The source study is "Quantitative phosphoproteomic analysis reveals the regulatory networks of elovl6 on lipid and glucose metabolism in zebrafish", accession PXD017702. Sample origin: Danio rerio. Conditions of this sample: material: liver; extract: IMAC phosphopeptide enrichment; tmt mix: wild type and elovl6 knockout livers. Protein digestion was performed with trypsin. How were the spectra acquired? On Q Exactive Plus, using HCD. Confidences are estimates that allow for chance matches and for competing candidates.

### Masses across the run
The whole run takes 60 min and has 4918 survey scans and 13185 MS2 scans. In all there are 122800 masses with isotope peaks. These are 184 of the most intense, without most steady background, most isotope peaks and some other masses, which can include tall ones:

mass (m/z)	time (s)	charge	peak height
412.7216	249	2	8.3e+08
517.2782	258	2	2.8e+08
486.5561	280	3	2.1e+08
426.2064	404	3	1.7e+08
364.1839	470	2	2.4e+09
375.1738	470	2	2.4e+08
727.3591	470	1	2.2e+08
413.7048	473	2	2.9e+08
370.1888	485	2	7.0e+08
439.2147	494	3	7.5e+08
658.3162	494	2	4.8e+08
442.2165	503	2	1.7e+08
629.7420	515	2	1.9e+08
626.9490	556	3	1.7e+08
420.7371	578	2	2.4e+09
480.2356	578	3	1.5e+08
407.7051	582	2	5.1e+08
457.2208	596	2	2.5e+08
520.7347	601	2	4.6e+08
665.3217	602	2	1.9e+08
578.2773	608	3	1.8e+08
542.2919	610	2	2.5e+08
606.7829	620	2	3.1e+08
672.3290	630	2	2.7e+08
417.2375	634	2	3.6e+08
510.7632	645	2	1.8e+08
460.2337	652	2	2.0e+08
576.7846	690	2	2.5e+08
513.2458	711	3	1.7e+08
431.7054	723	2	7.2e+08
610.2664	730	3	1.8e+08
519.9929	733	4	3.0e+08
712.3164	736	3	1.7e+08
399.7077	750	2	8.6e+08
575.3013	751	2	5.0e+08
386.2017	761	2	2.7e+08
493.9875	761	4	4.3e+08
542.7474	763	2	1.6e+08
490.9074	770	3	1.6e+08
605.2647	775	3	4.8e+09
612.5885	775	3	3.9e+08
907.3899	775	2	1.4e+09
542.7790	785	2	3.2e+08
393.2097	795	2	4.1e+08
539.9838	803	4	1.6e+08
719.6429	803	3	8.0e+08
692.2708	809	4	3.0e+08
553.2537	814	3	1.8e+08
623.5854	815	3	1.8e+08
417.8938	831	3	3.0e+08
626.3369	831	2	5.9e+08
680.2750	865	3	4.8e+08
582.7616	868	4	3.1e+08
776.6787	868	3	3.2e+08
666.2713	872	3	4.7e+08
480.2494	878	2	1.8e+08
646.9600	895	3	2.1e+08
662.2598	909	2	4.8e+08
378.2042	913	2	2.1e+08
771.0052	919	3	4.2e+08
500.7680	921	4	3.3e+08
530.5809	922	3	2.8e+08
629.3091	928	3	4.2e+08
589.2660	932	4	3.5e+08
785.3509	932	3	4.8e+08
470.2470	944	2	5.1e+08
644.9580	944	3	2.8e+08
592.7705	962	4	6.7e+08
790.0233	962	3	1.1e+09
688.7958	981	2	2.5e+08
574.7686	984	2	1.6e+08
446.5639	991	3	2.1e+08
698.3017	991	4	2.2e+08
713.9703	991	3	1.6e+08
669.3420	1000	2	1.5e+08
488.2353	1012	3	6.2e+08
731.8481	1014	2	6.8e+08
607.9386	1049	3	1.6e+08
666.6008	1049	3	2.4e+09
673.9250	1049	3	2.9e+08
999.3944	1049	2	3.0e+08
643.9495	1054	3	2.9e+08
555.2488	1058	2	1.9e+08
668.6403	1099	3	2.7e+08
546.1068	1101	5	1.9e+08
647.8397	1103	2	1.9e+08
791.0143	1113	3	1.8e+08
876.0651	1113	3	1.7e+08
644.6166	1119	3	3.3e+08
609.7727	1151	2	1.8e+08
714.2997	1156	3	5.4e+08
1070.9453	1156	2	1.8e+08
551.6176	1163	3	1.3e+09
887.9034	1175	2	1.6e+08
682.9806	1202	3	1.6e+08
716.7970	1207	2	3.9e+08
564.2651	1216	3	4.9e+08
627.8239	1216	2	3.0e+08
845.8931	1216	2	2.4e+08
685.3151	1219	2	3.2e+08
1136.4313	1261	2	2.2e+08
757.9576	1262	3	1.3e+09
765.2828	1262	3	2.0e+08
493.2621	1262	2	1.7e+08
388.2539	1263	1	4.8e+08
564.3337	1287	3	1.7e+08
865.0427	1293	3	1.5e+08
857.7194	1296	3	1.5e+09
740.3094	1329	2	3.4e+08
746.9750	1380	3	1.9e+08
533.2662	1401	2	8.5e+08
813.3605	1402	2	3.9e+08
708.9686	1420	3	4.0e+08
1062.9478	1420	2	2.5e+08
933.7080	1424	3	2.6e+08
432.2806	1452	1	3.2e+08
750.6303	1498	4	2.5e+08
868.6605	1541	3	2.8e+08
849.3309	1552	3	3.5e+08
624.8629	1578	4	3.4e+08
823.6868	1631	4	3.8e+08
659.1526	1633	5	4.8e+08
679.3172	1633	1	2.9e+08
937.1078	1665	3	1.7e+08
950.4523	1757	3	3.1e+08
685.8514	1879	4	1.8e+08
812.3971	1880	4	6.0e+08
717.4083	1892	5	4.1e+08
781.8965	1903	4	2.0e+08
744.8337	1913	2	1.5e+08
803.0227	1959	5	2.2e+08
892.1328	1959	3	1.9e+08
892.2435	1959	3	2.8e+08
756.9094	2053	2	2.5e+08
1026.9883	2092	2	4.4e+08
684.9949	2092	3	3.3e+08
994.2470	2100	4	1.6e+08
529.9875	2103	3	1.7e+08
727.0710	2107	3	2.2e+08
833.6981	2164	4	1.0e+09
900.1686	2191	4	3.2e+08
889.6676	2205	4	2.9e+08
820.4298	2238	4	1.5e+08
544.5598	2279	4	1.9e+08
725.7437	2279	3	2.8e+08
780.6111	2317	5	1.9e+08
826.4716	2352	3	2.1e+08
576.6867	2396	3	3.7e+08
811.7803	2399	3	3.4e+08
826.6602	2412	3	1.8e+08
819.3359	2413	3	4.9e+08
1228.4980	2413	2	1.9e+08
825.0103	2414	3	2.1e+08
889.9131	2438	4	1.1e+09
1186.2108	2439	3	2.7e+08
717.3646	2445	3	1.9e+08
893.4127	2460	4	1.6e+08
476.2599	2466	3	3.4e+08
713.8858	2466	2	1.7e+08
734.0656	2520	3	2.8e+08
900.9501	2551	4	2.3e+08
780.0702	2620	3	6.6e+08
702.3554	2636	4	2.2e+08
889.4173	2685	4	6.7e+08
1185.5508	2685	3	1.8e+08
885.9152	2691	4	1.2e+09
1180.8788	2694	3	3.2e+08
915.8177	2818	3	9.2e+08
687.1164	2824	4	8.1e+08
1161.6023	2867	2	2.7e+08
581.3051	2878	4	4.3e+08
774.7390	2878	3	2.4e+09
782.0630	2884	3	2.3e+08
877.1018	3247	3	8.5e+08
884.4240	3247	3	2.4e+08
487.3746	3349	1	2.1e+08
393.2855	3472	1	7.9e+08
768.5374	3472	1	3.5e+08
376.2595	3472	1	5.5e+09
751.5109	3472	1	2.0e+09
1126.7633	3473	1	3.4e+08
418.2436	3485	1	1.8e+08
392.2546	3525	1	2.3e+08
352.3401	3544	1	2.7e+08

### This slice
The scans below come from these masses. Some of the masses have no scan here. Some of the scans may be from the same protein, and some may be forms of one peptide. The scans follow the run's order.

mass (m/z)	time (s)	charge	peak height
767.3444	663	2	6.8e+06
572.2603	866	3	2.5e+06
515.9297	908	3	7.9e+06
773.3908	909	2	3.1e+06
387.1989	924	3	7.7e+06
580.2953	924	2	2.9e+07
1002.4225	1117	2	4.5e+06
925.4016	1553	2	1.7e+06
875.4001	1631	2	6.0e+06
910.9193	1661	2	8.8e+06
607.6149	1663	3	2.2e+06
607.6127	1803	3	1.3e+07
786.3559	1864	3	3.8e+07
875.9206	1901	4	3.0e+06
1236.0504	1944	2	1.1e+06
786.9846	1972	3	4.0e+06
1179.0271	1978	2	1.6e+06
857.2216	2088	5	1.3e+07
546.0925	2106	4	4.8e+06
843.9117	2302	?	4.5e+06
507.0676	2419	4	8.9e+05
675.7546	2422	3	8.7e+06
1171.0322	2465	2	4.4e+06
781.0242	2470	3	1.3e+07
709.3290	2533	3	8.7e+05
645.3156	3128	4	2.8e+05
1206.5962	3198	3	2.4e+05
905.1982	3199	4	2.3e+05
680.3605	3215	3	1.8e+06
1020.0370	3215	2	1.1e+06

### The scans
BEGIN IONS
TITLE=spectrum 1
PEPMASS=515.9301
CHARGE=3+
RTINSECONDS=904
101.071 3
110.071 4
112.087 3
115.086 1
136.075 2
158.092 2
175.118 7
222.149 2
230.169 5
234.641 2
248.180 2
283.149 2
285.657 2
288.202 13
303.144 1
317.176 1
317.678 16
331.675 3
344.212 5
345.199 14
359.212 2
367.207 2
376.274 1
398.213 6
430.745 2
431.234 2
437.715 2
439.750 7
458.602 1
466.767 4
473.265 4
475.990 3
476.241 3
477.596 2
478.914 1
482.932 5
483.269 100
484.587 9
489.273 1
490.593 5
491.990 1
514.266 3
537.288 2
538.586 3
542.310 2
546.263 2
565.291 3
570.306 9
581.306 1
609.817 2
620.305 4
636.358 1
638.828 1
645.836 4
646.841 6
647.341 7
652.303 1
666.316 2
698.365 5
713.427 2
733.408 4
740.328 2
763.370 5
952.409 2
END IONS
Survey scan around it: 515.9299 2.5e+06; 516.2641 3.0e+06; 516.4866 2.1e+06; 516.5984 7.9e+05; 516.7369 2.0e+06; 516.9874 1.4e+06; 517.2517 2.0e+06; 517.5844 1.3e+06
Fragment ions: 175.12 y1 +R, 344.21 b2 +(tmt)-GG, 570.31 b4 +PE, 698.37 b5 +Q, 158.09 y1-NH3, 398.21 y4-H3PO4, 439.75 y8-H3PO4++, 581.31 y11-H3PO4++, 542.31 a4, 483.27 precursor-H3PO4+++, 101.07 imm. Q, 112.09 imm. R-NH3, 230.17 cleaved tag
Peptide call: (tmt)-GGPEQPVRPGS(ph)R [0.99]
From: Nuclear receptor corepressor 1 isoform X1 (ncor1, A0A8M3B2M9)

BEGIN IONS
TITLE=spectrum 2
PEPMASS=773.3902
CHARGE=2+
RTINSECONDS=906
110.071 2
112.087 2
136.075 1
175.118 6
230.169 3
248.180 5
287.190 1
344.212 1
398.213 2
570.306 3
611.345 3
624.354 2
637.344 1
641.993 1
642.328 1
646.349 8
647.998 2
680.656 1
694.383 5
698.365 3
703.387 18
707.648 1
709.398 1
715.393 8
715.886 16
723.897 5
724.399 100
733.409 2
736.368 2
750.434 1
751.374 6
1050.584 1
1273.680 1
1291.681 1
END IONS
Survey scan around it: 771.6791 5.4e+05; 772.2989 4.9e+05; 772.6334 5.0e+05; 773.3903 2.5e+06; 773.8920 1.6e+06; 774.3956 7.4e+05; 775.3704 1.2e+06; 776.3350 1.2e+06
Same neutral mass as scan 1, at another charge and at about the same time. Shared peaks include scan 1's b2, b4, b5 and y1.
Fragment ions: 175.12 y1 +R, 287.19 b1 +(tmt)-G, 344.21 b2 +G, 570.31 b4 +PE, 698.37 b5 +Q, 1050.58 b8 +PVR, 398.21 y4-H3PO4, 750.43 y7-H3PO4, 1273.68 b11-H3PO4, 637.34 b11-H3PO4++, 724.40 precursor-H3PO4++, 112.09 imm. R-NH3, 230.17 cleaved tag
Peptide call: (tmt)-GGPEQPVRPGS(ph)R [0.99]
From: Nuclear receptor corepressor 1 isoform X1 (ncor1, A0A8M3B2M9)

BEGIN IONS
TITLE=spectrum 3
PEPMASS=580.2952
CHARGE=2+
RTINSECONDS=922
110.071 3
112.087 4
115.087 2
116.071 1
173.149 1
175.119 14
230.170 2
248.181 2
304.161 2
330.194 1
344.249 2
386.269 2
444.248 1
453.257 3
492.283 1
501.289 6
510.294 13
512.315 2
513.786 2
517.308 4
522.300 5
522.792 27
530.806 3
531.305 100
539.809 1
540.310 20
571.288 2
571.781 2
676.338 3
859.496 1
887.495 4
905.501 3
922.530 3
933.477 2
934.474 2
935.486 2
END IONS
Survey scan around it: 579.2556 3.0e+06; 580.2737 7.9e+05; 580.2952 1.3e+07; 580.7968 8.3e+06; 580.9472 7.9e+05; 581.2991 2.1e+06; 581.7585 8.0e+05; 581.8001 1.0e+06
Fragment ions: 175.12 y1 +R, 304.16 y2 +E, 386.27 b1 +(tmt)-R, 676.34 y6-H3PO4, 512.32 b3-H3PO4, 330.19 b4-H3PO4++, 887.50 b6-H3PO4, 444.25 b6-H3PO4++, 531.31 precursor-H3PO4++, 571.29 precursor-H2O++, 571.78 precursor-NH3++, 112.09 imm. R-NH3, 230.17 cleaved tag
Peptide call: (tmt)-RGS(ph)FVER [0.99]
From: BTB/POZ domain-containing protein KCTD3 (shkbp1, E7FFI2)

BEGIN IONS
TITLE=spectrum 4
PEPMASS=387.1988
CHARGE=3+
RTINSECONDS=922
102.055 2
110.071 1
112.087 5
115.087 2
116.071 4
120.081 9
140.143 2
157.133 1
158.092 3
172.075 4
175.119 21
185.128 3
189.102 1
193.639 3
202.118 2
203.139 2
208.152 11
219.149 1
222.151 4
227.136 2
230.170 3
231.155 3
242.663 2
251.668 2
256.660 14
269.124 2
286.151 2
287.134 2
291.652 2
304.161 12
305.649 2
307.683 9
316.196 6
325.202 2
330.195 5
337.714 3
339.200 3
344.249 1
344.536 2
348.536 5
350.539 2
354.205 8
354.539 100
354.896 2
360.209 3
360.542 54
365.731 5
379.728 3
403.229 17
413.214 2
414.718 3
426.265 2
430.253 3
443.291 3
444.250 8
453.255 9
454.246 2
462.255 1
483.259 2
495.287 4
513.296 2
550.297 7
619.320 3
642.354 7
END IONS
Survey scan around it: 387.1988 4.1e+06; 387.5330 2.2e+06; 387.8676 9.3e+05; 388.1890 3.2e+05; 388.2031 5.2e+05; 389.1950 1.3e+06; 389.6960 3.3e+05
Fragment ions: 175.12 y1 +R, 304.16 y2 +E, 403.23 y3 +V, 202.12 y3++, 550.30 y4 +F, 193.64 b1++ +(tmt)-R, 443.29 b2 +G, 222.15 b2++, 305.65 b3++ +S(ph), 158.09 y1-NH3, 286.15 y2-H2O, 287.13 y2-NH3, 619.32 y5-H3PO4, 426.27 b2-NH3, 256.66 b3-H3PO4++, 330.20 b4-H3PO4++, 379.73 b5-H3PO4++, 444.25 b6-H3PO4++, 354.54 precursor-H3PO4+++, 102.06 imm. E, 112.09 imm. R-NH3, 120.08 imm. F, 230.17 cleaved tag
Peptide call: (tmt)-RGS(ph)FVER [0.99]
From: BTB/POZ domain-containing protein KCTD3 (shkbp1, E7FFI2)

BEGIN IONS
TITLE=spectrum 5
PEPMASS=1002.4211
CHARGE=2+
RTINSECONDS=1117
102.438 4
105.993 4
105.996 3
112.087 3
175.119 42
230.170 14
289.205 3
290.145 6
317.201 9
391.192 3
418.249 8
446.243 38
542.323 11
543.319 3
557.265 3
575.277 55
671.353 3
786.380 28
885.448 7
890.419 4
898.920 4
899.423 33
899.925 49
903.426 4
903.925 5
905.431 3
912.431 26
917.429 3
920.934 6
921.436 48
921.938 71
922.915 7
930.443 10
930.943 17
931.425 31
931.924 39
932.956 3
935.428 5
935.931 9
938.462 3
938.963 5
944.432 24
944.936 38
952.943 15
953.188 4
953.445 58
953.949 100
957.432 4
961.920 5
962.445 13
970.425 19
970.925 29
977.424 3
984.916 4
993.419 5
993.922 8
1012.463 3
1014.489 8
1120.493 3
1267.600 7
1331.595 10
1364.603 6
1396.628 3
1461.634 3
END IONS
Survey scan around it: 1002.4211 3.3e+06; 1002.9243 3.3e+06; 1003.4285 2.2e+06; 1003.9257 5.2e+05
Fragment ions: 175.12 y1 +R, 290.15 y2 +D, 391.19 y3 +T, 575.28 y5 +PS, 317.20 b1 +(tmt)-S, 446.24 b2 +E, 671.35 b4 +PQ, 786.38 b5 +D, 885.45 b6 +V, 1014.49 b7 +E, 557.27 y5-H2O, 1120.49 y10-H3PO4, 1331.60 b10-H3PO4, 289.21 a1, 418.25 a2, 970.43 precursor-CH4SO++, 993.42 precursor-H2O++, 112.09 imm. R-NH3, 230.17 cleaved tag, 970.93 precursor-CH4SO++ iso1, 993.92 precursor-H2O++ iso1
Peptide call: (tmt)-SEPQDVEM(ox)TS(ph)PSTDR [0.85]; alternatively (tmt)-SEPQDVEM(ox)T(ph)SPSTDR [0.05]
The peaks do not settle the modification site.
From: Nuclear receptor corepressor 1 isoform X1 (ncor1, A0A8M3B2M9)

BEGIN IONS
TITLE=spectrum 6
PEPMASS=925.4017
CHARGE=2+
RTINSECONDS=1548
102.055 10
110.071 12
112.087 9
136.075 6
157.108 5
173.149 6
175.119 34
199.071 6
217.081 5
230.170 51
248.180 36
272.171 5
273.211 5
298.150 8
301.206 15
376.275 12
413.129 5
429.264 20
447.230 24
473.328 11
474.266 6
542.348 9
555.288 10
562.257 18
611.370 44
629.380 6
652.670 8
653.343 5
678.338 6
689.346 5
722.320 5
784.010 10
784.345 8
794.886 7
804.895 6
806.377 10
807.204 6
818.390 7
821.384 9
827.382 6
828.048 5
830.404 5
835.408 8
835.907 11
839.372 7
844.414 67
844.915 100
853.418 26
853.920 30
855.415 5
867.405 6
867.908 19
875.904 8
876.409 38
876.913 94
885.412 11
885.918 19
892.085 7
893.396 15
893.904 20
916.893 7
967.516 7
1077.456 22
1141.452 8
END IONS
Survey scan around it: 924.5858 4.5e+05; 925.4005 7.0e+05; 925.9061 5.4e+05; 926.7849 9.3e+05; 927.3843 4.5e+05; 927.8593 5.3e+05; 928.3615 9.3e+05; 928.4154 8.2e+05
Fragment ions: 175.12 y1 +R, 447.23 y4 +SNA, 562.26 y5 +D, 1141.45 y10, 301.21 b1 +(tmt)-A, 429.26 b2 +Q, 542.35 b3 +L, 157.11 y1-H2O, 1077.46 y10-CH4SO, 611.37 b4-H3PO4, 273.21 a1, 876.41 precursor-H3PO4++, 893.40 precursor-CH4SO++, 916.89 precursor-NH3++, 112.09 imm. R-NH3, 136.08 imm. Y, 230.17 cleaved tag, 893.90 precursor-CH4SO++ iso1
Peptide call: (tmt)-AQLS(ph)PGM(ox)YDDSNAR [0.99]
From: Nuclear receptor corepressor 1 isoform X1 (ncor1, A0A8M3B2M9)

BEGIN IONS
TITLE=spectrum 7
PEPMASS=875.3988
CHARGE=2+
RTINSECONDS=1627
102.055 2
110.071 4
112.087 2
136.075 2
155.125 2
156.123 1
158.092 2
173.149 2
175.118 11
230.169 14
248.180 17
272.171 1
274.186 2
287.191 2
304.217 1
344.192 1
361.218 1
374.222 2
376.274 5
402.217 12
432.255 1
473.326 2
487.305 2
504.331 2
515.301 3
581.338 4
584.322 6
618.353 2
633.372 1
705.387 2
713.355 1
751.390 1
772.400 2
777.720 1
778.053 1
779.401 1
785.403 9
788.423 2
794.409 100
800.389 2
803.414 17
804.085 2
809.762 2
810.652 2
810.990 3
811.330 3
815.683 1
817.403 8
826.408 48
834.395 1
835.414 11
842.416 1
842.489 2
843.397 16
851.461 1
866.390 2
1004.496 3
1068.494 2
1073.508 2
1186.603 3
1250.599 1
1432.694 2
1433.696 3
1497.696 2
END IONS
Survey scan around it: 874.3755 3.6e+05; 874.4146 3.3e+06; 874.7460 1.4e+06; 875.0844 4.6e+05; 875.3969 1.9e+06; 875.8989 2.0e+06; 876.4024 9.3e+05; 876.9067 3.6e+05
Fragment ions: 175.12 y1 +R, 274.19 y2 +V, 361.22 y3 +S, 432.26 y4 +A, 618.35 y6 +SV, 705.39 y7 +S, 1068.49 y10 +SEM(ox), 287.19 b1 +(tmt)-G, 402.22 b2 +D, 515.30 b3 +L, 158.09 y1-NH3, 344.19 y3-NH3, 788.42 y8-CH4SO, 1004.50 y10-CH4SO, 1250.60 y12-H3PO4, 584.32 b4-H3PO4, 800.39 b6-H3PO4, 374.22 a2, 487.31 a3, 826.41 precursor-H3PO4++, 843.40 precursor-CH4SO++, 866.39 precursor-H2O++, 102.06 imm. E, 112.09 imm. R-NH3, 230.17 cleaved tag
Peptide call: (tmt)-GDLS(ph)SEM(ox)SSVASVR [0.98]
From: Vitellogenin 1 (vtg1, Q1LWN2)

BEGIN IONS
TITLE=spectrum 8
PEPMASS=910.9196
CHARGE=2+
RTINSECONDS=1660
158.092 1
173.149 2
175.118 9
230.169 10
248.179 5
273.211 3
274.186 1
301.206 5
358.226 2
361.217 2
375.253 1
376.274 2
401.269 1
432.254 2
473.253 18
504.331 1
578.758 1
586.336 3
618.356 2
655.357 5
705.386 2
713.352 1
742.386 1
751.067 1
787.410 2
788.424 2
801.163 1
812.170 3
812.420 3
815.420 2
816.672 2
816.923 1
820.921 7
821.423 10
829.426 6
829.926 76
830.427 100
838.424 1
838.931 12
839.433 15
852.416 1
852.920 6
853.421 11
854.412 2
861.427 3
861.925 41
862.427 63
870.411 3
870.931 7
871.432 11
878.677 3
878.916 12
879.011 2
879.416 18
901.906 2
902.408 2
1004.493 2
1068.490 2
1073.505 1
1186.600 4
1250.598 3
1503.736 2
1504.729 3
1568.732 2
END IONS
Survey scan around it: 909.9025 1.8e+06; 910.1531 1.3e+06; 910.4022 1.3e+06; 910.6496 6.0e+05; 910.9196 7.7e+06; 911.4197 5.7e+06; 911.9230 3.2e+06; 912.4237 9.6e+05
Compared with scan 7, this peptide measures about 71.04 Da heavier. Shared peaks include that scan's y1, y2, y3, y4, y6, y7 and y10. Shifted by that mass: scan 7's b1 to 358.23 (b2 here), b2 to 473.25 (b3 here), b3 to 586.34 (b4 here).
Fragment ions: 175.12 y1 +R, 274.19 y2 +V, 361.22 y3 +S, 432.25 y4 +A, 618.36 y6 +SV, 705.39 y7 +S, 852.42 y8 +M(ox), 1068.49 y10 +SE, 301.21 b1 +(tmt)-A, 358.23 b2 +G, 473.25 b3 +D, 586.34 b4 +L, 158.09 y1-NH3, 788.42 y8-CH4SO, 1004.49 y10-CH4SO, 1250.60 y12-H3PO4, 655.36 b5-H3PO4, 742.39 b6-H3PO4, 871.43 b7-H3PO4, 273.21 a1, 861.93 precursor-H3PO4++, 878.92 precursor-CH4SO++, 901.91 precursor-H2O++, 902.41 precursor-NH3++, 230.17 cleaved tag, 862.43 precursor-H3PO4++ iso1, 879.42 precursor-CH4SO++ iso1
Peptide call: (tmt)-AGDLS(ph)SEM(ox)SSVASVR [0.98]
From: Vitellogenin 1 (vtg1, Q1LWN2)

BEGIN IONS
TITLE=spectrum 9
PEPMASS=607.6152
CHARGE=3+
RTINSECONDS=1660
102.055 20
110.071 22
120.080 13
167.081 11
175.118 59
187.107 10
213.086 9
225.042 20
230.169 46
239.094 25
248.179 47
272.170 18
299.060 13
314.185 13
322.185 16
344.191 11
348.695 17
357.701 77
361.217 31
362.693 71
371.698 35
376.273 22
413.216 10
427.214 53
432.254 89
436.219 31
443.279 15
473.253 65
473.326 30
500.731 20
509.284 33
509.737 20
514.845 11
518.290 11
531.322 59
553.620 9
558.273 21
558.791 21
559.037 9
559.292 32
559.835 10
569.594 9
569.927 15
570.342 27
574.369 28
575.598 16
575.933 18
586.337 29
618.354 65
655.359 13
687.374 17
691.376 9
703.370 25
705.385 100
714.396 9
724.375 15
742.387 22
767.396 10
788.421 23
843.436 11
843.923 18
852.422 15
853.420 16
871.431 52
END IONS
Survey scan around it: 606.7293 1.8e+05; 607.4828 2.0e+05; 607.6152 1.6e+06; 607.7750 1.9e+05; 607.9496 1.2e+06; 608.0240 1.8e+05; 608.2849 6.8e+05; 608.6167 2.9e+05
The same neutral mass as scan 8, at another charge and at about the same time. Recurring here: that scan's b3, b4, y1, y3, y4, y6, y7 and y8.
Fragment ions: 175.12 y1 +R, 361.22 y3 +SV, 432.25 y4 +A, 531.32 y5 +V, 618.35 y6 +S, 705.39 y7 +S, 852.42 y8 +M(ox), 473.25 b3 +(tmt)-AGD, 586.34 b4 +L, 344.19 y3-NH3, 687.37 y7-H2O, 788.42 y8-CH4SO, 655.36 b5-H3PO4, 742.39 b6-H3PO4, 871.43 b7-H3PO4, 102.06 imm. E, 230.17 cleaved tag, 853.42 y8 iso1
Peptide call: (tmt)-AGDLS(ph)SEM(ox)SSVASVR [0.60]; alternatively (tmt)-AGDLSS(ph)EM(ox)SSVASVR [0.35]
The peaks do not settle the modification site.
From: Vitellogenin 1 (vtg1, Q1LWN2)

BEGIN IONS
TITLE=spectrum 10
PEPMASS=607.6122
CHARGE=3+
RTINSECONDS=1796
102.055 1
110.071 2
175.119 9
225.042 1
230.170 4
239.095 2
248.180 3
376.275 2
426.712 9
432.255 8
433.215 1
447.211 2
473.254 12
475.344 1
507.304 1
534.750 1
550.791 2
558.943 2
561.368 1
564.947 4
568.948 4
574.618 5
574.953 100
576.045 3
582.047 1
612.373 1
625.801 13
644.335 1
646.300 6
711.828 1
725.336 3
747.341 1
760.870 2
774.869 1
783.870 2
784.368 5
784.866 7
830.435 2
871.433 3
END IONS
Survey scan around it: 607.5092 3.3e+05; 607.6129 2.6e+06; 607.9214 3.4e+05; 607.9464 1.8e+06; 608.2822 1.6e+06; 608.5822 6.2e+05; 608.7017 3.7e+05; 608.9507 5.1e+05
Fragment ions: 175.12 y1 +R, 432.26 y4 +ASV, 426.71 y8++, 534.75 y10++ +SE, 473.25 b3 +(tmt)-AGD, 625.80 y12-H3PO4++, 711.83 y14-H3PO4++, 871.43 b7-H3PO4, 574.95 precursor-H3PO4+++, 102.06 imm. E, 230.17 cleaved tag
Peptide call: (tmt)-AGDLS(ph)SEM(ox)SSVASVR [0.35]; alternatively (tmt)-AGDLSS(ph)EM(ox)SSVASVR [0.10]; alternatively (tmt)-AGDLSSEM(ox)S(ph)SVASVR [0.05]; alternatively (tmt)-AGDLSSEM(ox)SS(ph)VASVR [0.05]
The peaks do not settle the modification site.
From: Vitellogenin 1 (vtg1, Q1LWN2), if the peptide is right

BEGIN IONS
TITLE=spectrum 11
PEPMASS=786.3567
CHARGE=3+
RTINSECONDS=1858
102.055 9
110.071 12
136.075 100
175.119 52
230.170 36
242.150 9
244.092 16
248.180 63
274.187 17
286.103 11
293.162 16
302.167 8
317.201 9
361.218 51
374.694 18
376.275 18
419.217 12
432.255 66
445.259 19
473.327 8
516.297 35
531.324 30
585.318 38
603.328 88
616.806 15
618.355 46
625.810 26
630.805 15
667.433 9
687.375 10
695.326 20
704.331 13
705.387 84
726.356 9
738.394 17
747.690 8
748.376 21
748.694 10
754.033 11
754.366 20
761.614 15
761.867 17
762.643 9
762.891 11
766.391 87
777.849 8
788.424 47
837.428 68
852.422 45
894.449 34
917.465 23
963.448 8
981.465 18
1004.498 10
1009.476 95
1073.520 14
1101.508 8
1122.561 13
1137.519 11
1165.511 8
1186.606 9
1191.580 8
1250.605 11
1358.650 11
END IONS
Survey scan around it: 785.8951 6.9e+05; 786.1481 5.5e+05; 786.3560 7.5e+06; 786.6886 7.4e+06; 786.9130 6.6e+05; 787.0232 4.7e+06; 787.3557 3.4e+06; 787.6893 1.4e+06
Against scan 8, the neutral mass is about 536.22 Da heavier. Recurring here: that scan's y1, y2, y3, y4, y6, y7 and y8. Shifted by that mass: that scan's b1 to 837.43 (b6 here), b2 to 894.45 (b7 here), b3 to 1009.48 (b8 here), b4 to 1122.56 (b9 here).
Fragment ions: 175.12 y1 +R, 274.19 y2 +V, 361.22 y3 +S, 432.26 y4 +A, 531.32 y5 +V, 618.36 y6 +S, 705.39 y7 +S, 852.42 y8 +M(ox), 981.47 y9 +E, 317.20 b1 +(tmt)-S, 445.26 b2 +Q, 516.30 b3 +A, 603.33 b4 +S, 766.39 b5 +Y, 837.43 b6 +A, 894.45 b7 +G, 1009.48 b8 +D, 1122.56 b9 +L, 687.38 y7-H2O, 788.42 y8-CH4SO, 917.47 y9-CH4SO, 963.45 y9-H2O, 1137.52 y11-H3PO4, 1250.61 y12-H3PO4, 625.81 y12-H3PO4++, 585.32 b4-H2O, 748.38 b5-H2O, 1191.58 b10-H2O, 738.39 a5, 244.09 internal-AGD, 102.06 imm. E, 136.08 imm. Y, 230.17 cleaved tag
Peptide call: (tmt)-SQASYAGDLSS(ph)EM(ox)SSVASVR [0.65]; alternatively (tmt)-SQASYAGDLS(ph)SEM(ox)SSVASVR [0.30]
The peaks do not settle the modification site.
From: Vitellogenin 1 (vtg1, Q1LWN2)

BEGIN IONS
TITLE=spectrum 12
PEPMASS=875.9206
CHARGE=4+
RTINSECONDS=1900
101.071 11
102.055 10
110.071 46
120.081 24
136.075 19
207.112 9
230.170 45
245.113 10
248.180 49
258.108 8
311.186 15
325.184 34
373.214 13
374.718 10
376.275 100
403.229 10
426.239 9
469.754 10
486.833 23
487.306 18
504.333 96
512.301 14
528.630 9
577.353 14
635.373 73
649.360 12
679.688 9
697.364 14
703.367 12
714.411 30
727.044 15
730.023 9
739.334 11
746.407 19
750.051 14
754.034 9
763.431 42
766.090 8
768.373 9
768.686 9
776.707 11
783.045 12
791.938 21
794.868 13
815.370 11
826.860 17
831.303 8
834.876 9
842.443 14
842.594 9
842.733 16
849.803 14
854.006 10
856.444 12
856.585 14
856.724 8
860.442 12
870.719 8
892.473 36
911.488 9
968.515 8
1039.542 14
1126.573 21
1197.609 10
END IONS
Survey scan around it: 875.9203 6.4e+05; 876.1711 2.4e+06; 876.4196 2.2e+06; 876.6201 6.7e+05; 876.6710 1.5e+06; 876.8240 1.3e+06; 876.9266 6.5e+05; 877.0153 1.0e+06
Fragment ions: 376.28 y1 +K(tmt), 504.33 y2 +Q, 635.37 y3 +M, 763.43 y4 +Q, 892.47 y5 +E, 1039.54 y6 +F, 1126.57 y7 +S, 1197.61 y8 +A, 577.35 b3 +(tmt)-YLA, 714.41 b4 +H, 426.24 b5++ +H, 469.75 b6++ +S, 791.94 b10++, 768.69 b17+++, 487.31 y2-NH3, 746.41 y4-NH3, 258.11 internal-EQ, 101.07 imm. Q, 102.06 imm. E, 110.07 imm. H, 120.08 imm. F, 136.08 imm. Y, 230.17 cleaved tag
Peptide call: (tmt)-YLAHHSATK(tmt)DTSS(ph)GS(ph)AAASFEQMQK(tmt) [0.25]; alternatively (tmt)-YLAHHSATK(tmt)DTS(ph)SGS(ph)AAASFEQMQK(tmt) [0.25]; alternatively (tmt)-YLAHHSATK(tmt)DTS(ph)S(ph)GSAAASFEQMQK(tmt) [0.25]; alternatively (tmt)-YLAHHSATK(tmt)DT(ph)SSGS(ph)AAASFEQMQK(tmt) [0.10]
The peaks do not settle the modification site.
From: Vitellogenin 1 (vtg1, Q1LWN2), if the peptide is right

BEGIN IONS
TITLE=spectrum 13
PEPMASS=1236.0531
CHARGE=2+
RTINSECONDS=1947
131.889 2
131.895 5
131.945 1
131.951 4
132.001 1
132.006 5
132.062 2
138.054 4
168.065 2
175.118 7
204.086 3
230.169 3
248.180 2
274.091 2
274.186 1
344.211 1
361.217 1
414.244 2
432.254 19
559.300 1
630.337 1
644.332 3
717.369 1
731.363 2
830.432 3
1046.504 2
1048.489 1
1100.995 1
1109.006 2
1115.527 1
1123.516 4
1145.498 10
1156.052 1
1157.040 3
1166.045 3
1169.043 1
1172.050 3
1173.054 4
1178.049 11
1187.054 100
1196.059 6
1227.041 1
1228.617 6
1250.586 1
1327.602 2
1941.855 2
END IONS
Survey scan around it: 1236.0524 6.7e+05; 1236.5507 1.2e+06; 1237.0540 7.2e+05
Fragment ions: 175.12 y1 +R, 274.19 y2 +V, 361.22 y3 +S, 432.25 y4 +A, 344.21 b1 +(tmt)-N, 559.30 b3 +SQ, 630.34 b4 +A, 717.37 b5 +S, 1123.52 b9, 414.24 y4-H2O, 1250.59 y12-H3PO4, 1941.86 b17-H3PO4, 1187.05 precursor-H3PO4++, 1227.04 precursor-H2O++, 230.17 cleaved tag
Peptide call: (tmt)-NSQASYAGDLSSEM(ox)S(ph)SVASVR [0.25]; alternatively (tmt)-NSQASYAGDLSSEM(ox)SS(ph)VASVR [0.25]; alternatively (tmt)-NSQASYAGDLSS(ph)EM(ox)SSVASVR [0.20]; alternatively (tmt)-NSQASYAGDLS(ph)SEM(ox)SSVASVR [0.20]
The peaks do not settle the modification site.
From: Vitellogenin 1 (vtg1, Q1LWN2)

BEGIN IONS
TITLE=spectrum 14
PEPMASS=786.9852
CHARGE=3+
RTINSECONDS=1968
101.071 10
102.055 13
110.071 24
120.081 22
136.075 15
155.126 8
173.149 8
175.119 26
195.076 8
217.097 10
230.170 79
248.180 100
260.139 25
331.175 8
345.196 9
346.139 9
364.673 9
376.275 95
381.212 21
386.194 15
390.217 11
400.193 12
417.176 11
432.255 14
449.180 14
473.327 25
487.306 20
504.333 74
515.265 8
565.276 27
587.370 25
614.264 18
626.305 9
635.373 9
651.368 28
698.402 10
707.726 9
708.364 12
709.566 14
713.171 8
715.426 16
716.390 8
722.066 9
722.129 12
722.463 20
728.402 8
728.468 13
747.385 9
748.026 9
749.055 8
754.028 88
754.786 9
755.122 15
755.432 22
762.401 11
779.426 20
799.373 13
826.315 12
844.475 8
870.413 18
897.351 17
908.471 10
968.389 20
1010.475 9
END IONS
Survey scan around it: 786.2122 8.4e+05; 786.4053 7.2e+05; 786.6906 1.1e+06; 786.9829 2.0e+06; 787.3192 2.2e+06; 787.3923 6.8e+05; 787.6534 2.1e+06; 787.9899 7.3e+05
Fragment ions: 376.28 y1 +K(tmt), 504.33 y2 +Q, 651.37 y3 +M(ox), 779.43 y4 +Q, 390.22 y4++, 908.47 y5 +E, 345.20 b1 +(tmt)-D, 487.31 y2-NH3, 587.37 y3-CH4SO, 715.43 y4-CH4SO, 762.40 y4-NH3, 844.48 y5-CH4SO, 515.27 b3-H3PO4, 826.32 b6-H3PO4, 897.35 b7-H3PO4, 968.39 b8-H3PO4, 101.07 imm. Q, 102.06 imm. E, 120.08 imm. F, 230.17 cleaved tag
Peptide call: (tmt)-DTS(ph)SGS(ph)AAAS(ph)FEQM(ox)QK(tmt) [0.40]; alternatively (tmt)-DTSS(ph)GS(ph)AAAS(ph)FEQM(ox)QK(tmt) [0.25]; alternatively (tmt)-DTS(ph)S(ph)GSAAAS(ph)FEQM(ox)QK(tmt) [0.15]; alternatively (tmt)-DT(ph)SSGS(ph)AAAS(ph)FEQM(ox)QK(tmt) [0.10]
The peaks do not settle the modification site.
From: Vitellogenin 1 (vtg1, Q1LWN2)

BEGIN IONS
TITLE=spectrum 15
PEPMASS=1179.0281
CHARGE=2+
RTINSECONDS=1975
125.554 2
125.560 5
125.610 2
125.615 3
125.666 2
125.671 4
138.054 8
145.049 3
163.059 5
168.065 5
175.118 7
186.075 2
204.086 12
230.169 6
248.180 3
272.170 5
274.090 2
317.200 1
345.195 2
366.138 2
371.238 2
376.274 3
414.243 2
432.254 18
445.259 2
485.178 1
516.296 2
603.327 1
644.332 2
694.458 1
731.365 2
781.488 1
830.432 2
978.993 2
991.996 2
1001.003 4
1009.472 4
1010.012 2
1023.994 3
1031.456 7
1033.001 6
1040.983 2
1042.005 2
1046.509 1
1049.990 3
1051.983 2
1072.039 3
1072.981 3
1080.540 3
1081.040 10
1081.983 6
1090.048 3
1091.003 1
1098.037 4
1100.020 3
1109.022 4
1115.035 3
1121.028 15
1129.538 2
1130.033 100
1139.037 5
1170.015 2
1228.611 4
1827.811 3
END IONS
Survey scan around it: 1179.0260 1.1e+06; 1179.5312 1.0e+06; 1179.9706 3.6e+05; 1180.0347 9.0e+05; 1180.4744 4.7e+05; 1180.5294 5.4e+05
Fragment ions: 175.12 y1 +R, 432.25 y4 +ASV, 317.20 b1 +(tmt)-S, 445.26 b2 +Q, 516.30 b3 +A, 603.33 b4 +S, 1009.47 b8, 414.24 y4-H2O, 1827.81 b16-H3PO4, 1130.03 precursor-H3PO4++, 1170.02 precursor-H2O++, 230.17 cleaved tag
Peptide call: (tmt)-SQASYAGDLS(ph)SEM(ox)SSVASVR [0.20]; alternatively (tmt)-SQASYAGDLSSEM(ox)S(ph)SVASVR [0.15]; alternatively (tmt)-SQASYAGDLSS(ph)EM(ox)SSVASVR [0.15]; alternatively (tmt)-SQASYAGDLSSEM(ox)SS(ph)VASVR [0.15]
The peaks do not settle the modification site.
From: Vitellogenin 1 (vtg1, Q1LWN2), if the peptide is right

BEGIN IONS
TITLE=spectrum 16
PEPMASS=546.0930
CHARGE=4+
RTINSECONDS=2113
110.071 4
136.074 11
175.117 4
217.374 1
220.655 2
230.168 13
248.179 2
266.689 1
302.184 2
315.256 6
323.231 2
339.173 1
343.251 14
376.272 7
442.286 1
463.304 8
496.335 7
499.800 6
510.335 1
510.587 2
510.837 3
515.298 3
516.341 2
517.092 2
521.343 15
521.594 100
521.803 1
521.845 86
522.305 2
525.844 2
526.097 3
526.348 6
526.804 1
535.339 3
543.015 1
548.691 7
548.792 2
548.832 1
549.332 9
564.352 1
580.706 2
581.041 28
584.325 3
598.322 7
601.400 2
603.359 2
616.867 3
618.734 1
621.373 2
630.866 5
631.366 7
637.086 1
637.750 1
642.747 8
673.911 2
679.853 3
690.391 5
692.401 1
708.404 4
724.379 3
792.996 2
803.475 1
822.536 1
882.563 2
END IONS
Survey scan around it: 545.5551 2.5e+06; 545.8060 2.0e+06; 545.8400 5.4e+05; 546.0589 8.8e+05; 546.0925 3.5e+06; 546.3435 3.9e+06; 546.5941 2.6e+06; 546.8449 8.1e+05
Fragment ions: 175.12 y1 +R, 266.69 y2++ +K(tmt), 323.23 y3++ +L, 343.25 b1 +(tmt)-L, 496.34 b5++, 601.40 b7++ +PL, 882.56 y6-H3PO4, 822.54 y11-H3PO4++, 315.26 a1, 521.59 precursor-H3PO4++++, 230.17 cleaved tag, 521.85 precursor-H3PO4++++ iso1
Peptide call: (tmt)-LPPPK(tmt)PLPGT(ph)LK(tmt)R [0.99]
From: Disintegrin and metalloproteinase domain-containing protein 10 (adam10a, A0A1D5NT24)

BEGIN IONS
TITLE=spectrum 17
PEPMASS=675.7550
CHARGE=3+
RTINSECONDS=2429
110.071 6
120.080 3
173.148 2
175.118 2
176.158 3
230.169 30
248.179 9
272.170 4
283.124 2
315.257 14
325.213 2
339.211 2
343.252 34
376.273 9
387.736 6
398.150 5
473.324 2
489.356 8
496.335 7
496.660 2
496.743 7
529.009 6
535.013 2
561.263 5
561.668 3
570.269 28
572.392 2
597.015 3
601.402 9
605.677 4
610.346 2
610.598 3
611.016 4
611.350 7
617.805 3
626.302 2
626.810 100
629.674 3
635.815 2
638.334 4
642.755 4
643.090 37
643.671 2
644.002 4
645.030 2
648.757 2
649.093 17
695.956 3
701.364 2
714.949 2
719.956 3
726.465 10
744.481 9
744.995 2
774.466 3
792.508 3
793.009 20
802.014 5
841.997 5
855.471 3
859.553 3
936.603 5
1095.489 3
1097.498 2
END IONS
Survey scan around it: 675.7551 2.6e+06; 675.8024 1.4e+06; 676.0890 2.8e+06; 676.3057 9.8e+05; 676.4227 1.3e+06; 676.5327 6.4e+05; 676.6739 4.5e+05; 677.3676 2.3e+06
Against scan 16, the neutral mass is about 156.10 Da lighter. Shared peaks include scan 16's b1, b5++ and b7++.
Fragment ions: 376.27 y1 +K(tmt), 489.36 y2 +L, 842.00 y11++, 561.67 y11+++, 343.25 b1 +(tmt)-L, 496.34 b5++, 601.40 b7++ +PL, 572.39 y3-H3PO4, 726.47 y5-H3PO4, 936.60 y7-H3PO4, 695.96 y9-H3PO4++, 744.48 y10-H3PO4++, 793.01 y11-H3PO4++, 719.96 b10-H3PO4++, 315.26 a1, 643.09 precursor-H3PO4+++, 859.55 internal-PPPK(tmt)PL, 230.17 cleaved tag
Peptide call: (tmt)-LPPPK(tmt)PLPGT(ph)LK(tmt) [0.99]
From: Disintegrin and metalloproteinase domain-containing protein 10 (adam10a, A0A1D5NT24)

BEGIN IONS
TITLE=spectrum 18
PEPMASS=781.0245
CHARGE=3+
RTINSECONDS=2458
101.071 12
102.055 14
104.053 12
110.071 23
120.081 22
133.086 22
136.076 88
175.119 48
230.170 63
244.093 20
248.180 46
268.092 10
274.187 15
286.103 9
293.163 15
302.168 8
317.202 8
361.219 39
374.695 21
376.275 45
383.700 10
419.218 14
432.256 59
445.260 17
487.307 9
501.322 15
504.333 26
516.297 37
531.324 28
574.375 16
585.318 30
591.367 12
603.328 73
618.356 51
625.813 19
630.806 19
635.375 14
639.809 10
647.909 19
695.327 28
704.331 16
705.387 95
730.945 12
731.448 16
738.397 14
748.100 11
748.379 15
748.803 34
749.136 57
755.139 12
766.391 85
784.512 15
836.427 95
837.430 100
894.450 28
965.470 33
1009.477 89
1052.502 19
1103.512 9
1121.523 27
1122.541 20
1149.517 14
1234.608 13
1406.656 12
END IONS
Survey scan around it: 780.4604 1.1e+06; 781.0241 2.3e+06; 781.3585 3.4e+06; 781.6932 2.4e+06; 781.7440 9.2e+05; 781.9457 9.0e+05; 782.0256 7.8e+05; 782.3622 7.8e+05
Relative to scan 8, this peptide measures about 520.23 Da heavier. Shared peaks include that scan's y1, y2, y3, y4, y6 and y7.
Fragment ions: 175.12 y1 +R, 274.19 y2 +V, 361.22 y3 +S, 432.26 y4 +A, 531.32 y5 +V, 618.36 y6 +S, 705.39 y7 +S, 836.43 y8 +M, 965.47 y9 +E, 1052.50 y10 +S, 317.20 b1 +(tmt)-S, 445.26 b2 +Q, 516.30 b3 +A, 603.33 b4 +S, 766.39 b5 +Y, 837.43 b6 +A, 894.45 b7 +G, 1009.48 b8 +D, 1121.52 y11-H3PO4, 1234.61 y12-H3PO4, 1406.66 y14-H3PO4, 585.32 b4-H2O, 738.40 a5, 244.09 internal-AGD, 101.07 imm. Q, 102.06 imm. E, 104.05 imm. M, 136.08 imm. Y, 230.17 cleaved tag
Peptide call: (tmt)-SQASYAGDLS(ph)SEMSSVASVR [0.90]; alternatively (tmt)-SQASYAGDLSS(ph)EMSSVASVR [0.05]
The peaks do not settle the modification site.
From: Vitellogenin 1 (vtg1, Q1LWN2)

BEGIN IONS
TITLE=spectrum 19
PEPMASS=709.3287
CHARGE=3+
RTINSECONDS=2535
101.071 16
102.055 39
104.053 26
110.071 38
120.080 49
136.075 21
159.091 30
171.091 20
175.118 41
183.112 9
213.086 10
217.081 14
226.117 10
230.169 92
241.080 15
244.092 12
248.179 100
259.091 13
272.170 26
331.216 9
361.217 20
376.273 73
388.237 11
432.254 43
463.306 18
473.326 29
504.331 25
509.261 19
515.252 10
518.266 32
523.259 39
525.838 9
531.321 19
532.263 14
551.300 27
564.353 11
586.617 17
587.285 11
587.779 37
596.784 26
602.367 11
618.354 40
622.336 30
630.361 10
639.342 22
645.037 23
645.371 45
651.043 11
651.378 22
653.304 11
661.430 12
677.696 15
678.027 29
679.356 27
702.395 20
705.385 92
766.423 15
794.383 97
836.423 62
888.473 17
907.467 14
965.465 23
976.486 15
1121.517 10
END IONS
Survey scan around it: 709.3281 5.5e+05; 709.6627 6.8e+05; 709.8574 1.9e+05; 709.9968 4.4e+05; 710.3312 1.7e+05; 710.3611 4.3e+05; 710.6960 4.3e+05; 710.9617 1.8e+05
Relative to scan 18, the neutral mass is about 215.09 Da lighter. Recurring here: scan 18's y1, y3, y4, y5, y6, y7, y8 and y9. Moved by the same mass: scan 18's b4 to 388.24 (b2 here), b5 to 551.30 (b3 here), b6 to 622.34 (b4 here), b7 to 679.36 (b5 here), b8 to 794.38 (b6 here).
Fragment ions: 175.12 y1 +R, 361.22 y3 +SV, 432.25 y4 +A, 531.32 y5 +V, 618.35 y6 +S, 705.39 y7 +S, 836.42 y8 +M, 965.47 y9 +E, 388.24 b2 +(tmt)-AS, 551.30 b3 +Y, 622.34 b4 +A, 679.36 b5 +G, 794.38 b6 +D, 907.47 b7 +L, 1121.52 y11-H3PO4, 976.49 b8-H2O, 244.09 internal-AGD, 102.06 imm. E, 104.05 imm. M, 136.08 imm. Y, 230.17 cleaved tag
Peptide call: (tmt)-ASYAGDLSS(ph)EMSSVASVR [0.55]; alternatively (tmt)-ASYAGDLS(ph)SEMSSVASVR [0.40]
The peaks do not settle the modification site.
From: Vitellogenin 1 (vtg1, Q1LWN2)

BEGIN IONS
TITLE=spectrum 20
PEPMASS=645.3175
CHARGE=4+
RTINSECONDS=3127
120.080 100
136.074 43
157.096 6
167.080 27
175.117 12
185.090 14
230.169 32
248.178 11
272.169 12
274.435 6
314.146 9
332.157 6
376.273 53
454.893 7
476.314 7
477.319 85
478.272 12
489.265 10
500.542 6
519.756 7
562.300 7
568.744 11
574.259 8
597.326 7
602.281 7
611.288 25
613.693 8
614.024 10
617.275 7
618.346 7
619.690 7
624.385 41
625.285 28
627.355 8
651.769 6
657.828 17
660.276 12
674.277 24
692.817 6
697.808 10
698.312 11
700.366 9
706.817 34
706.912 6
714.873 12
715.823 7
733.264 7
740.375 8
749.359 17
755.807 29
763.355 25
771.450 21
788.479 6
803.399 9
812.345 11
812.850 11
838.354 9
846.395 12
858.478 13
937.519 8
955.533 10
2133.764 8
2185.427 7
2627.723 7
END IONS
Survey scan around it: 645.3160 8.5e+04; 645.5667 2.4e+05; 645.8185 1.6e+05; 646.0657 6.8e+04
Fragment ions: 376.27 y1 +K(tmt), 477.32 y2 +T, 624.39 y3 +F, 771.45 y4 +F, 858.48 y5 +S, 955.53 y6 +P, 478.27 y6++, 674.28 b10++, 755.81 b11++ +Y, 812.35 b12++ +L, 937.52 y6-H2O, 838.35 b5-H3PO4, 568.74 b9-H3PO4++, 625.29 b10-H3PO4++, 706.82 b11-H3PO4++, 763.36 b12-H3PO4++, 157.10 internal-PS-CO, 167.08 internal-PS-H2O, 185.09 internal-PS, 314.15 internal-PSF-H2O, 332.16 internal-PSF, 120.08 imm. F, 136.07 imm. Y, 230.17 cleaved tag, 812.85 b12++ iso1
Peptide call: (tmt)-T(ph)DSRS(ph)PGSGIYLPSFFTK(tmt) [0.45]; alternatively (tmt)-TDS(ph)RS(ph)PGSGIYLPSFFTK(tmt) [0.25]; alternatively (tmt)-T(ph)DS(ph)RSPGSGIYLPSFFTK(tmt) [0.10]; alternatively (tmt)-TDSRS(ph)PGS(ph)GIYLPSFFTK(tmt) [0.10]
The peaks do not settle the modification site.
From: Nuclear receptor corepressor 1 isoform X1 (ncor1, A0A8M3B2M9)

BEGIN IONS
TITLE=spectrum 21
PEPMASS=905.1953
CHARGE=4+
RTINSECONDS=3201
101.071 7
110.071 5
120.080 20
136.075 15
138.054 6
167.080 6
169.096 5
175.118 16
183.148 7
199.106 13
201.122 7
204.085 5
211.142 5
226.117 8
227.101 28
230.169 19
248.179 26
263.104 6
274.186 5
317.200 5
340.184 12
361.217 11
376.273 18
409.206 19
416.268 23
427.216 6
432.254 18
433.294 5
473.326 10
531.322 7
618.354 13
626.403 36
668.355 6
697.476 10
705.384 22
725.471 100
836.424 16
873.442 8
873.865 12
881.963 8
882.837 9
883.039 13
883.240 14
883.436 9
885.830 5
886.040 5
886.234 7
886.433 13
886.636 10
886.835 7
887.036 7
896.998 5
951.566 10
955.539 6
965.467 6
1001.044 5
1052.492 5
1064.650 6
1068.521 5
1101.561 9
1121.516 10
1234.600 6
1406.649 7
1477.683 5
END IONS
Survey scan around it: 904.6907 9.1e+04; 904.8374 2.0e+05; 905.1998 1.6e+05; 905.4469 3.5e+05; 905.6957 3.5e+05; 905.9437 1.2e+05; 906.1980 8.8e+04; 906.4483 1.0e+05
Compared with scan 18, this peptide measures about 1276.70 Da heavier. The peaks in common include scan 18's y3, y4, y5, y6, y7, y8, y9 and y10.
Fragment ions: 175.12 y1 +R, 274.19 y2 +V, 361.22 y3 +S, 432.25 y4 +A, 531.32 y5 +V, 618.35 y6 +S, 705.38 y7 +S, 836.42 y8 +M, 965.47 y9 +E, 1052.49 y10 +S, 317.20 b1 +(tmt)-S, 416.27 b2 +V, 626.40 b4 +PL, 725.47 b5 +V, 951.57 b7 +PE, 1064.65 b8 +L, 1121.52 y11-H3PO4, 1234.60 y12-H3PO4, 1406.65 y14-H3PO4, 1477.68 y15-H3PO4, 697.48 a5, 183.15 internal-PL-CO, 199.11 internal-PE-CO, 201.12 internal-LS, 211.14 internal-PL, 227.10 internal-PE, 340.18 internal-PEL, 427.22 internal-PELS, 668.36 internal-PELSLQ, 101.07 imm. Q, 136.08 imm. Y, 230.17 cleaved tag
Peptide call: (tmt)-SVPLVPELSLQNSQASYAGDLS(ph)SEMSSVASVR [0.90]; alternatively (tmt)-SVPLVPELSLQNSQASYAGDLSS(ph)EMSSVASVR [0.05]
The peaks do not settle the modification site.
From: Vitellogenin 1 (vtg1, Q1LWN2)

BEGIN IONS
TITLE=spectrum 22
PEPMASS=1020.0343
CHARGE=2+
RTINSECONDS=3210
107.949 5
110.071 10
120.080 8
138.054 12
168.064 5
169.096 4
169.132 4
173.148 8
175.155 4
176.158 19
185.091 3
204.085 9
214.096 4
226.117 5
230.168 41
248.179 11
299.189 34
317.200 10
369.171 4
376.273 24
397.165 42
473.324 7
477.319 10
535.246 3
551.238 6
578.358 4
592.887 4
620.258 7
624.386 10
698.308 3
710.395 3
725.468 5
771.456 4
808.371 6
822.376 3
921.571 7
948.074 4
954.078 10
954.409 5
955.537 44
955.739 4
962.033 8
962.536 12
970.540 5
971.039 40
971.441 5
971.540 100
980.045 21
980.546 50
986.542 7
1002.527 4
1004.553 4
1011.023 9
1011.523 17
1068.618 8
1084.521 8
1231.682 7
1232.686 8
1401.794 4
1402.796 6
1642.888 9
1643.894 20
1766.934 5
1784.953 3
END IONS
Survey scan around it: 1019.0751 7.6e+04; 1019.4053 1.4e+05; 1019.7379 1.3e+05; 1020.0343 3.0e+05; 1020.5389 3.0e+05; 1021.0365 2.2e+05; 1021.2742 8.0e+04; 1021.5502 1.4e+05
Fragment ions: 376.27 y1 +K(tmt), 477.32 y2 +T, 624.39 y3 +F, 771.46 y4 +F, 955.54 y6 +PS, 1068.62 y7 +L, 1231.68 y8 +Y, 1401.79 y10 +GI, 1642.89 y13 +PGS, 397.17 b1 +(tmt)-S(ph), 551.24 b3 +PG, 808.37 b6 +SGI, 971.44 b7 +Y, 1084.52 b8 +L, 620.26 b4-H2O, 710.40 b6-H3PO4, 986.54 b8-H3PO4, 369.17 a1, 971.04 precursor-H3PO4++, 1011.02 precursor-H2O++, 1011.52 precursor-NH3++, 120.08 imm. F, 230.17 cleaved tag, 1232.69 y8 iso1, 1402.80 y10 iso1
Peptide call: (tmt)-S(ph)PGSGIYLPSFFTK(tmt) [0.99]
From: Nuclear receptor corepressor 1 isoform X1 (ncor1, A0A8M3B2M9)

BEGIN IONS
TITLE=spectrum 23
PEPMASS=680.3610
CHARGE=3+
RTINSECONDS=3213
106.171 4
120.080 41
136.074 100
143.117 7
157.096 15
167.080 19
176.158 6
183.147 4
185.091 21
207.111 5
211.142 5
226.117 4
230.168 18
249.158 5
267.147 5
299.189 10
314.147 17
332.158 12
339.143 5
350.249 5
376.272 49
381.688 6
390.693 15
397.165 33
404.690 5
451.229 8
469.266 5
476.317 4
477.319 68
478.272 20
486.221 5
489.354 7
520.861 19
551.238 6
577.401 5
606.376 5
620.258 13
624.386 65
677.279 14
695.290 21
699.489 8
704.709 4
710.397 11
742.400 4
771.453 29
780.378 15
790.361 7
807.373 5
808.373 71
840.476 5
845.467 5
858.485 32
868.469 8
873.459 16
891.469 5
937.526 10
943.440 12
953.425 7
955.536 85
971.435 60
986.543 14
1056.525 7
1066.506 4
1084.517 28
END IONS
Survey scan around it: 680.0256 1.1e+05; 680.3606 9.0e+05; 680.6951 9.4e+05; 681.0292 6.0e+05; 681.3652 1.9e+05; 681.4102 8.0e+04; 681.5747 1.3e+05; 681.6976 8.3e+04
The same neutral mass as scan 22, in a different charge state and at about the same time. Recurring here: scan 22's b6, b7, b8, y1, y2, y3, y4 and y6.
Fragment ions: 376.27 y1 +K(tmt), 477.32 y2 +T, 624.39 y3 +F, 771.45 y4 +F, 858.49 y5 +S, 955.54 y6 +P, 478.27 y6++, 397.17 b1 +(tmt)-S(ph), 551.24 b3 +PG, 695.29 b5 +SG, 808.37 b6 +I, 971.44 b7 +Y, 1084.52 b8 +L, 606.38 y3-H2O, 840.48 y5-H2O, 937.53 y6-H2O, 469.27 y6-H2O++, 620.26 b4-H2O, 677.28 b5-H2O, 710.40 b6-H3PO4, 790.36 b6-H2O, 873.46 b7-H3PO4, 953.43 b7-H2O, 986.54 b8-H3PO4, 1066.51 b8-H2O, 780.38 a6, 943.44 a7, 1056.53 a8, 157.10 internal-PS-CO, 167.08 internal-PS-H2O, 183.15 internal-LP-CO, 185.09 internal-PS, 211.14 internal-LP, 314.15 internal-PSF-H2O, 332.16 internal-PSF, 120.08 imm. F, 136.07 imm. Y, 230.17 cleaved tag
Peptide call: (tmt)-S(ph)PGSGIYLPSFFTK(tmt) [0.99]
From: Nuclear receptor corepressor 1 isoform X1 (ncor1, A0A8M3B2M9)

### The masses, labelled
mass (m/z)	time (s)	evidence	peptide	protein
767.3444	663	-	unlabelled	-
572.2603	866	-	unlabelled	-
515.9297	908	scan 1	(tmt)-GGPEQPVRPGS(ph)R	ncor1
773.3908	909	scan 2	(tmt)-GGPEQPVRPGS(ph)R	ncor1
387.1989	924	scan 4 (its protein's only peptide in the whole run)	(tmt)-RGS(ph)FVER	shkbp1 (rests on one peptide)
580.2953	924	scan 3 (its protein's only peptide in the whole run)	(tmt)-RGS(ph)FVER	shkbp1 (rests on one peptide)
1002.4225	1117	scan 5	(tmt)-SEPQDVEM(ox)TS(ph)PSTDR (site uncertain)	ncor1
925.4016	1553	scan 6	(tmt)-AQLS(ph)PGM(ox)YDDSNAR	ncor1
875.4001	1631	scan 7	(tmt)-GDLS(ph)SEM(ox)SSVASVR	vtg1
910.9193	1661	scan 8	(tmt)-AGDLS(ph)SEM(ox)SSVASVR	vtg1
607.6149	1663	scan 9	(tmt)-AGDLS(ph)SEM(ox)SSVASVR (site uncertain)	vtg1
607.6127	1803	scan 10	(tmt)-AGDLS(ph)SEM(ox)SSVASVR (only a guess)	vtg1, if the peptide is right
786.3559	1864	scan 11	(tmt)-SQASYAGDLSS(ph)EM(ox)SSVASVR (site uncertain)	vtg1
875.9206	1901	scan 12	(tmt)-YLAHHSATK(tmt)DTSS(ph)GS(ph)AAASFEQMQK(tmt) (only a guess)	vtg1, if the peptide is right
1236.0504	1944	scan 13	(tmt)-NSQASYAGDLSSEM(ox)S(ph)SVASVR (site uncertain)	vtg1
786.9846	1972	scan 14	(tmt)-DTS(ph)SGS(ph)AAAS(ph)FEQM(ox)QK(tmt) (site uncertain)	vtg1
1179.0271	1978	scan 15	(tmt)-SQASYAGDLS(ph)SEM(ox)SSVASVR (only a guess)	vtg1, if the peptide is right
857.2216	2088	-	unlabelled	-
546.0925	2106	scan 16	(tmt)-LPPPK(tmt)PLPGT(ph)LK(tmt)R	adam10a
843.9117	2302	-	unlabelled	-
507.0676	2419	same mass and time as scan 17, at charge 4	(tmt)-LPPPK(tmt)PLPGT(ph)LK(tmt)	adam10a
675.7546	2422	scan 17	(tmt)-LPPPK(tmt)PLPGT(ph)LK(tmt)	adam10a
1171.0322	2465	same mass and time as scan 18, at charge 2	(tmt)-SQASYAGDLS(ph)SEMSSVASVR (site uncertain)	vtg1
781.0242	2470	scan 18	(tmt)-SQASYAGDLS(ph)SEMSSVASVR (site uncertain)	vtg1
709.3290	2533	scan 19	(tmt)-ASYAGDLSS(ph)EMSSVASVR (site uncertain)	vtg1
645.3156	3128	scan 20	(tmt)-T(ph)DSRS(ph)PGSGIYLPSFFTK(tmt) (site uncertain)	ncor1
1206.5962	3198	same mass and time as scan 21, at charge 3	(tmt)-SVPLVPELSLQNSQASYAGDLS(ph)SEMSSVASVR (site uncertain)	vtg1
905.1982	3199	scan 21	(tmt)-SVPLVPELSLQNSQASYAGDLS(ph)SEMSSVASVR (site uncertain)	vtg1
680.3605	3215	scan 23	(tmt)-S(ph)PGSGIYLPSFFTK(tmt)	ncor1
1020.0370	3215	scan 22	(tmt)-S(ph)PGSGIYLPSFFTK(tmt)	ncor1

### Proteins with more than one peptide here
- Scans 1, 2, 5, 6, 20, 22 and 23: 5 peptides of Nuclear receptor corepressor 1 isoform X1 (ncor1, A0A8M3B2M9). These scans cover residues 819-833, 1490-1503, 1766-1777 and 2184-2201 of its 2438 residues.
- Scans 7, 8, 9, 11, 13, 14, 18, 19 and 21: 7 peptides of Vitellogenin 1 (vtg1, Q1LWN2). These scans cover residues 930-961 and 1142-1157 of its 1362 residues. Scans 10, 12 and 15 may belong here too.
- Scans 16 and 17: 2 peptides of Disintegrin and metalloproteinase domain-containing protein 10 (adam10a, A0A1D5NT24). These scans cover residues 722-734 of its 763 residues.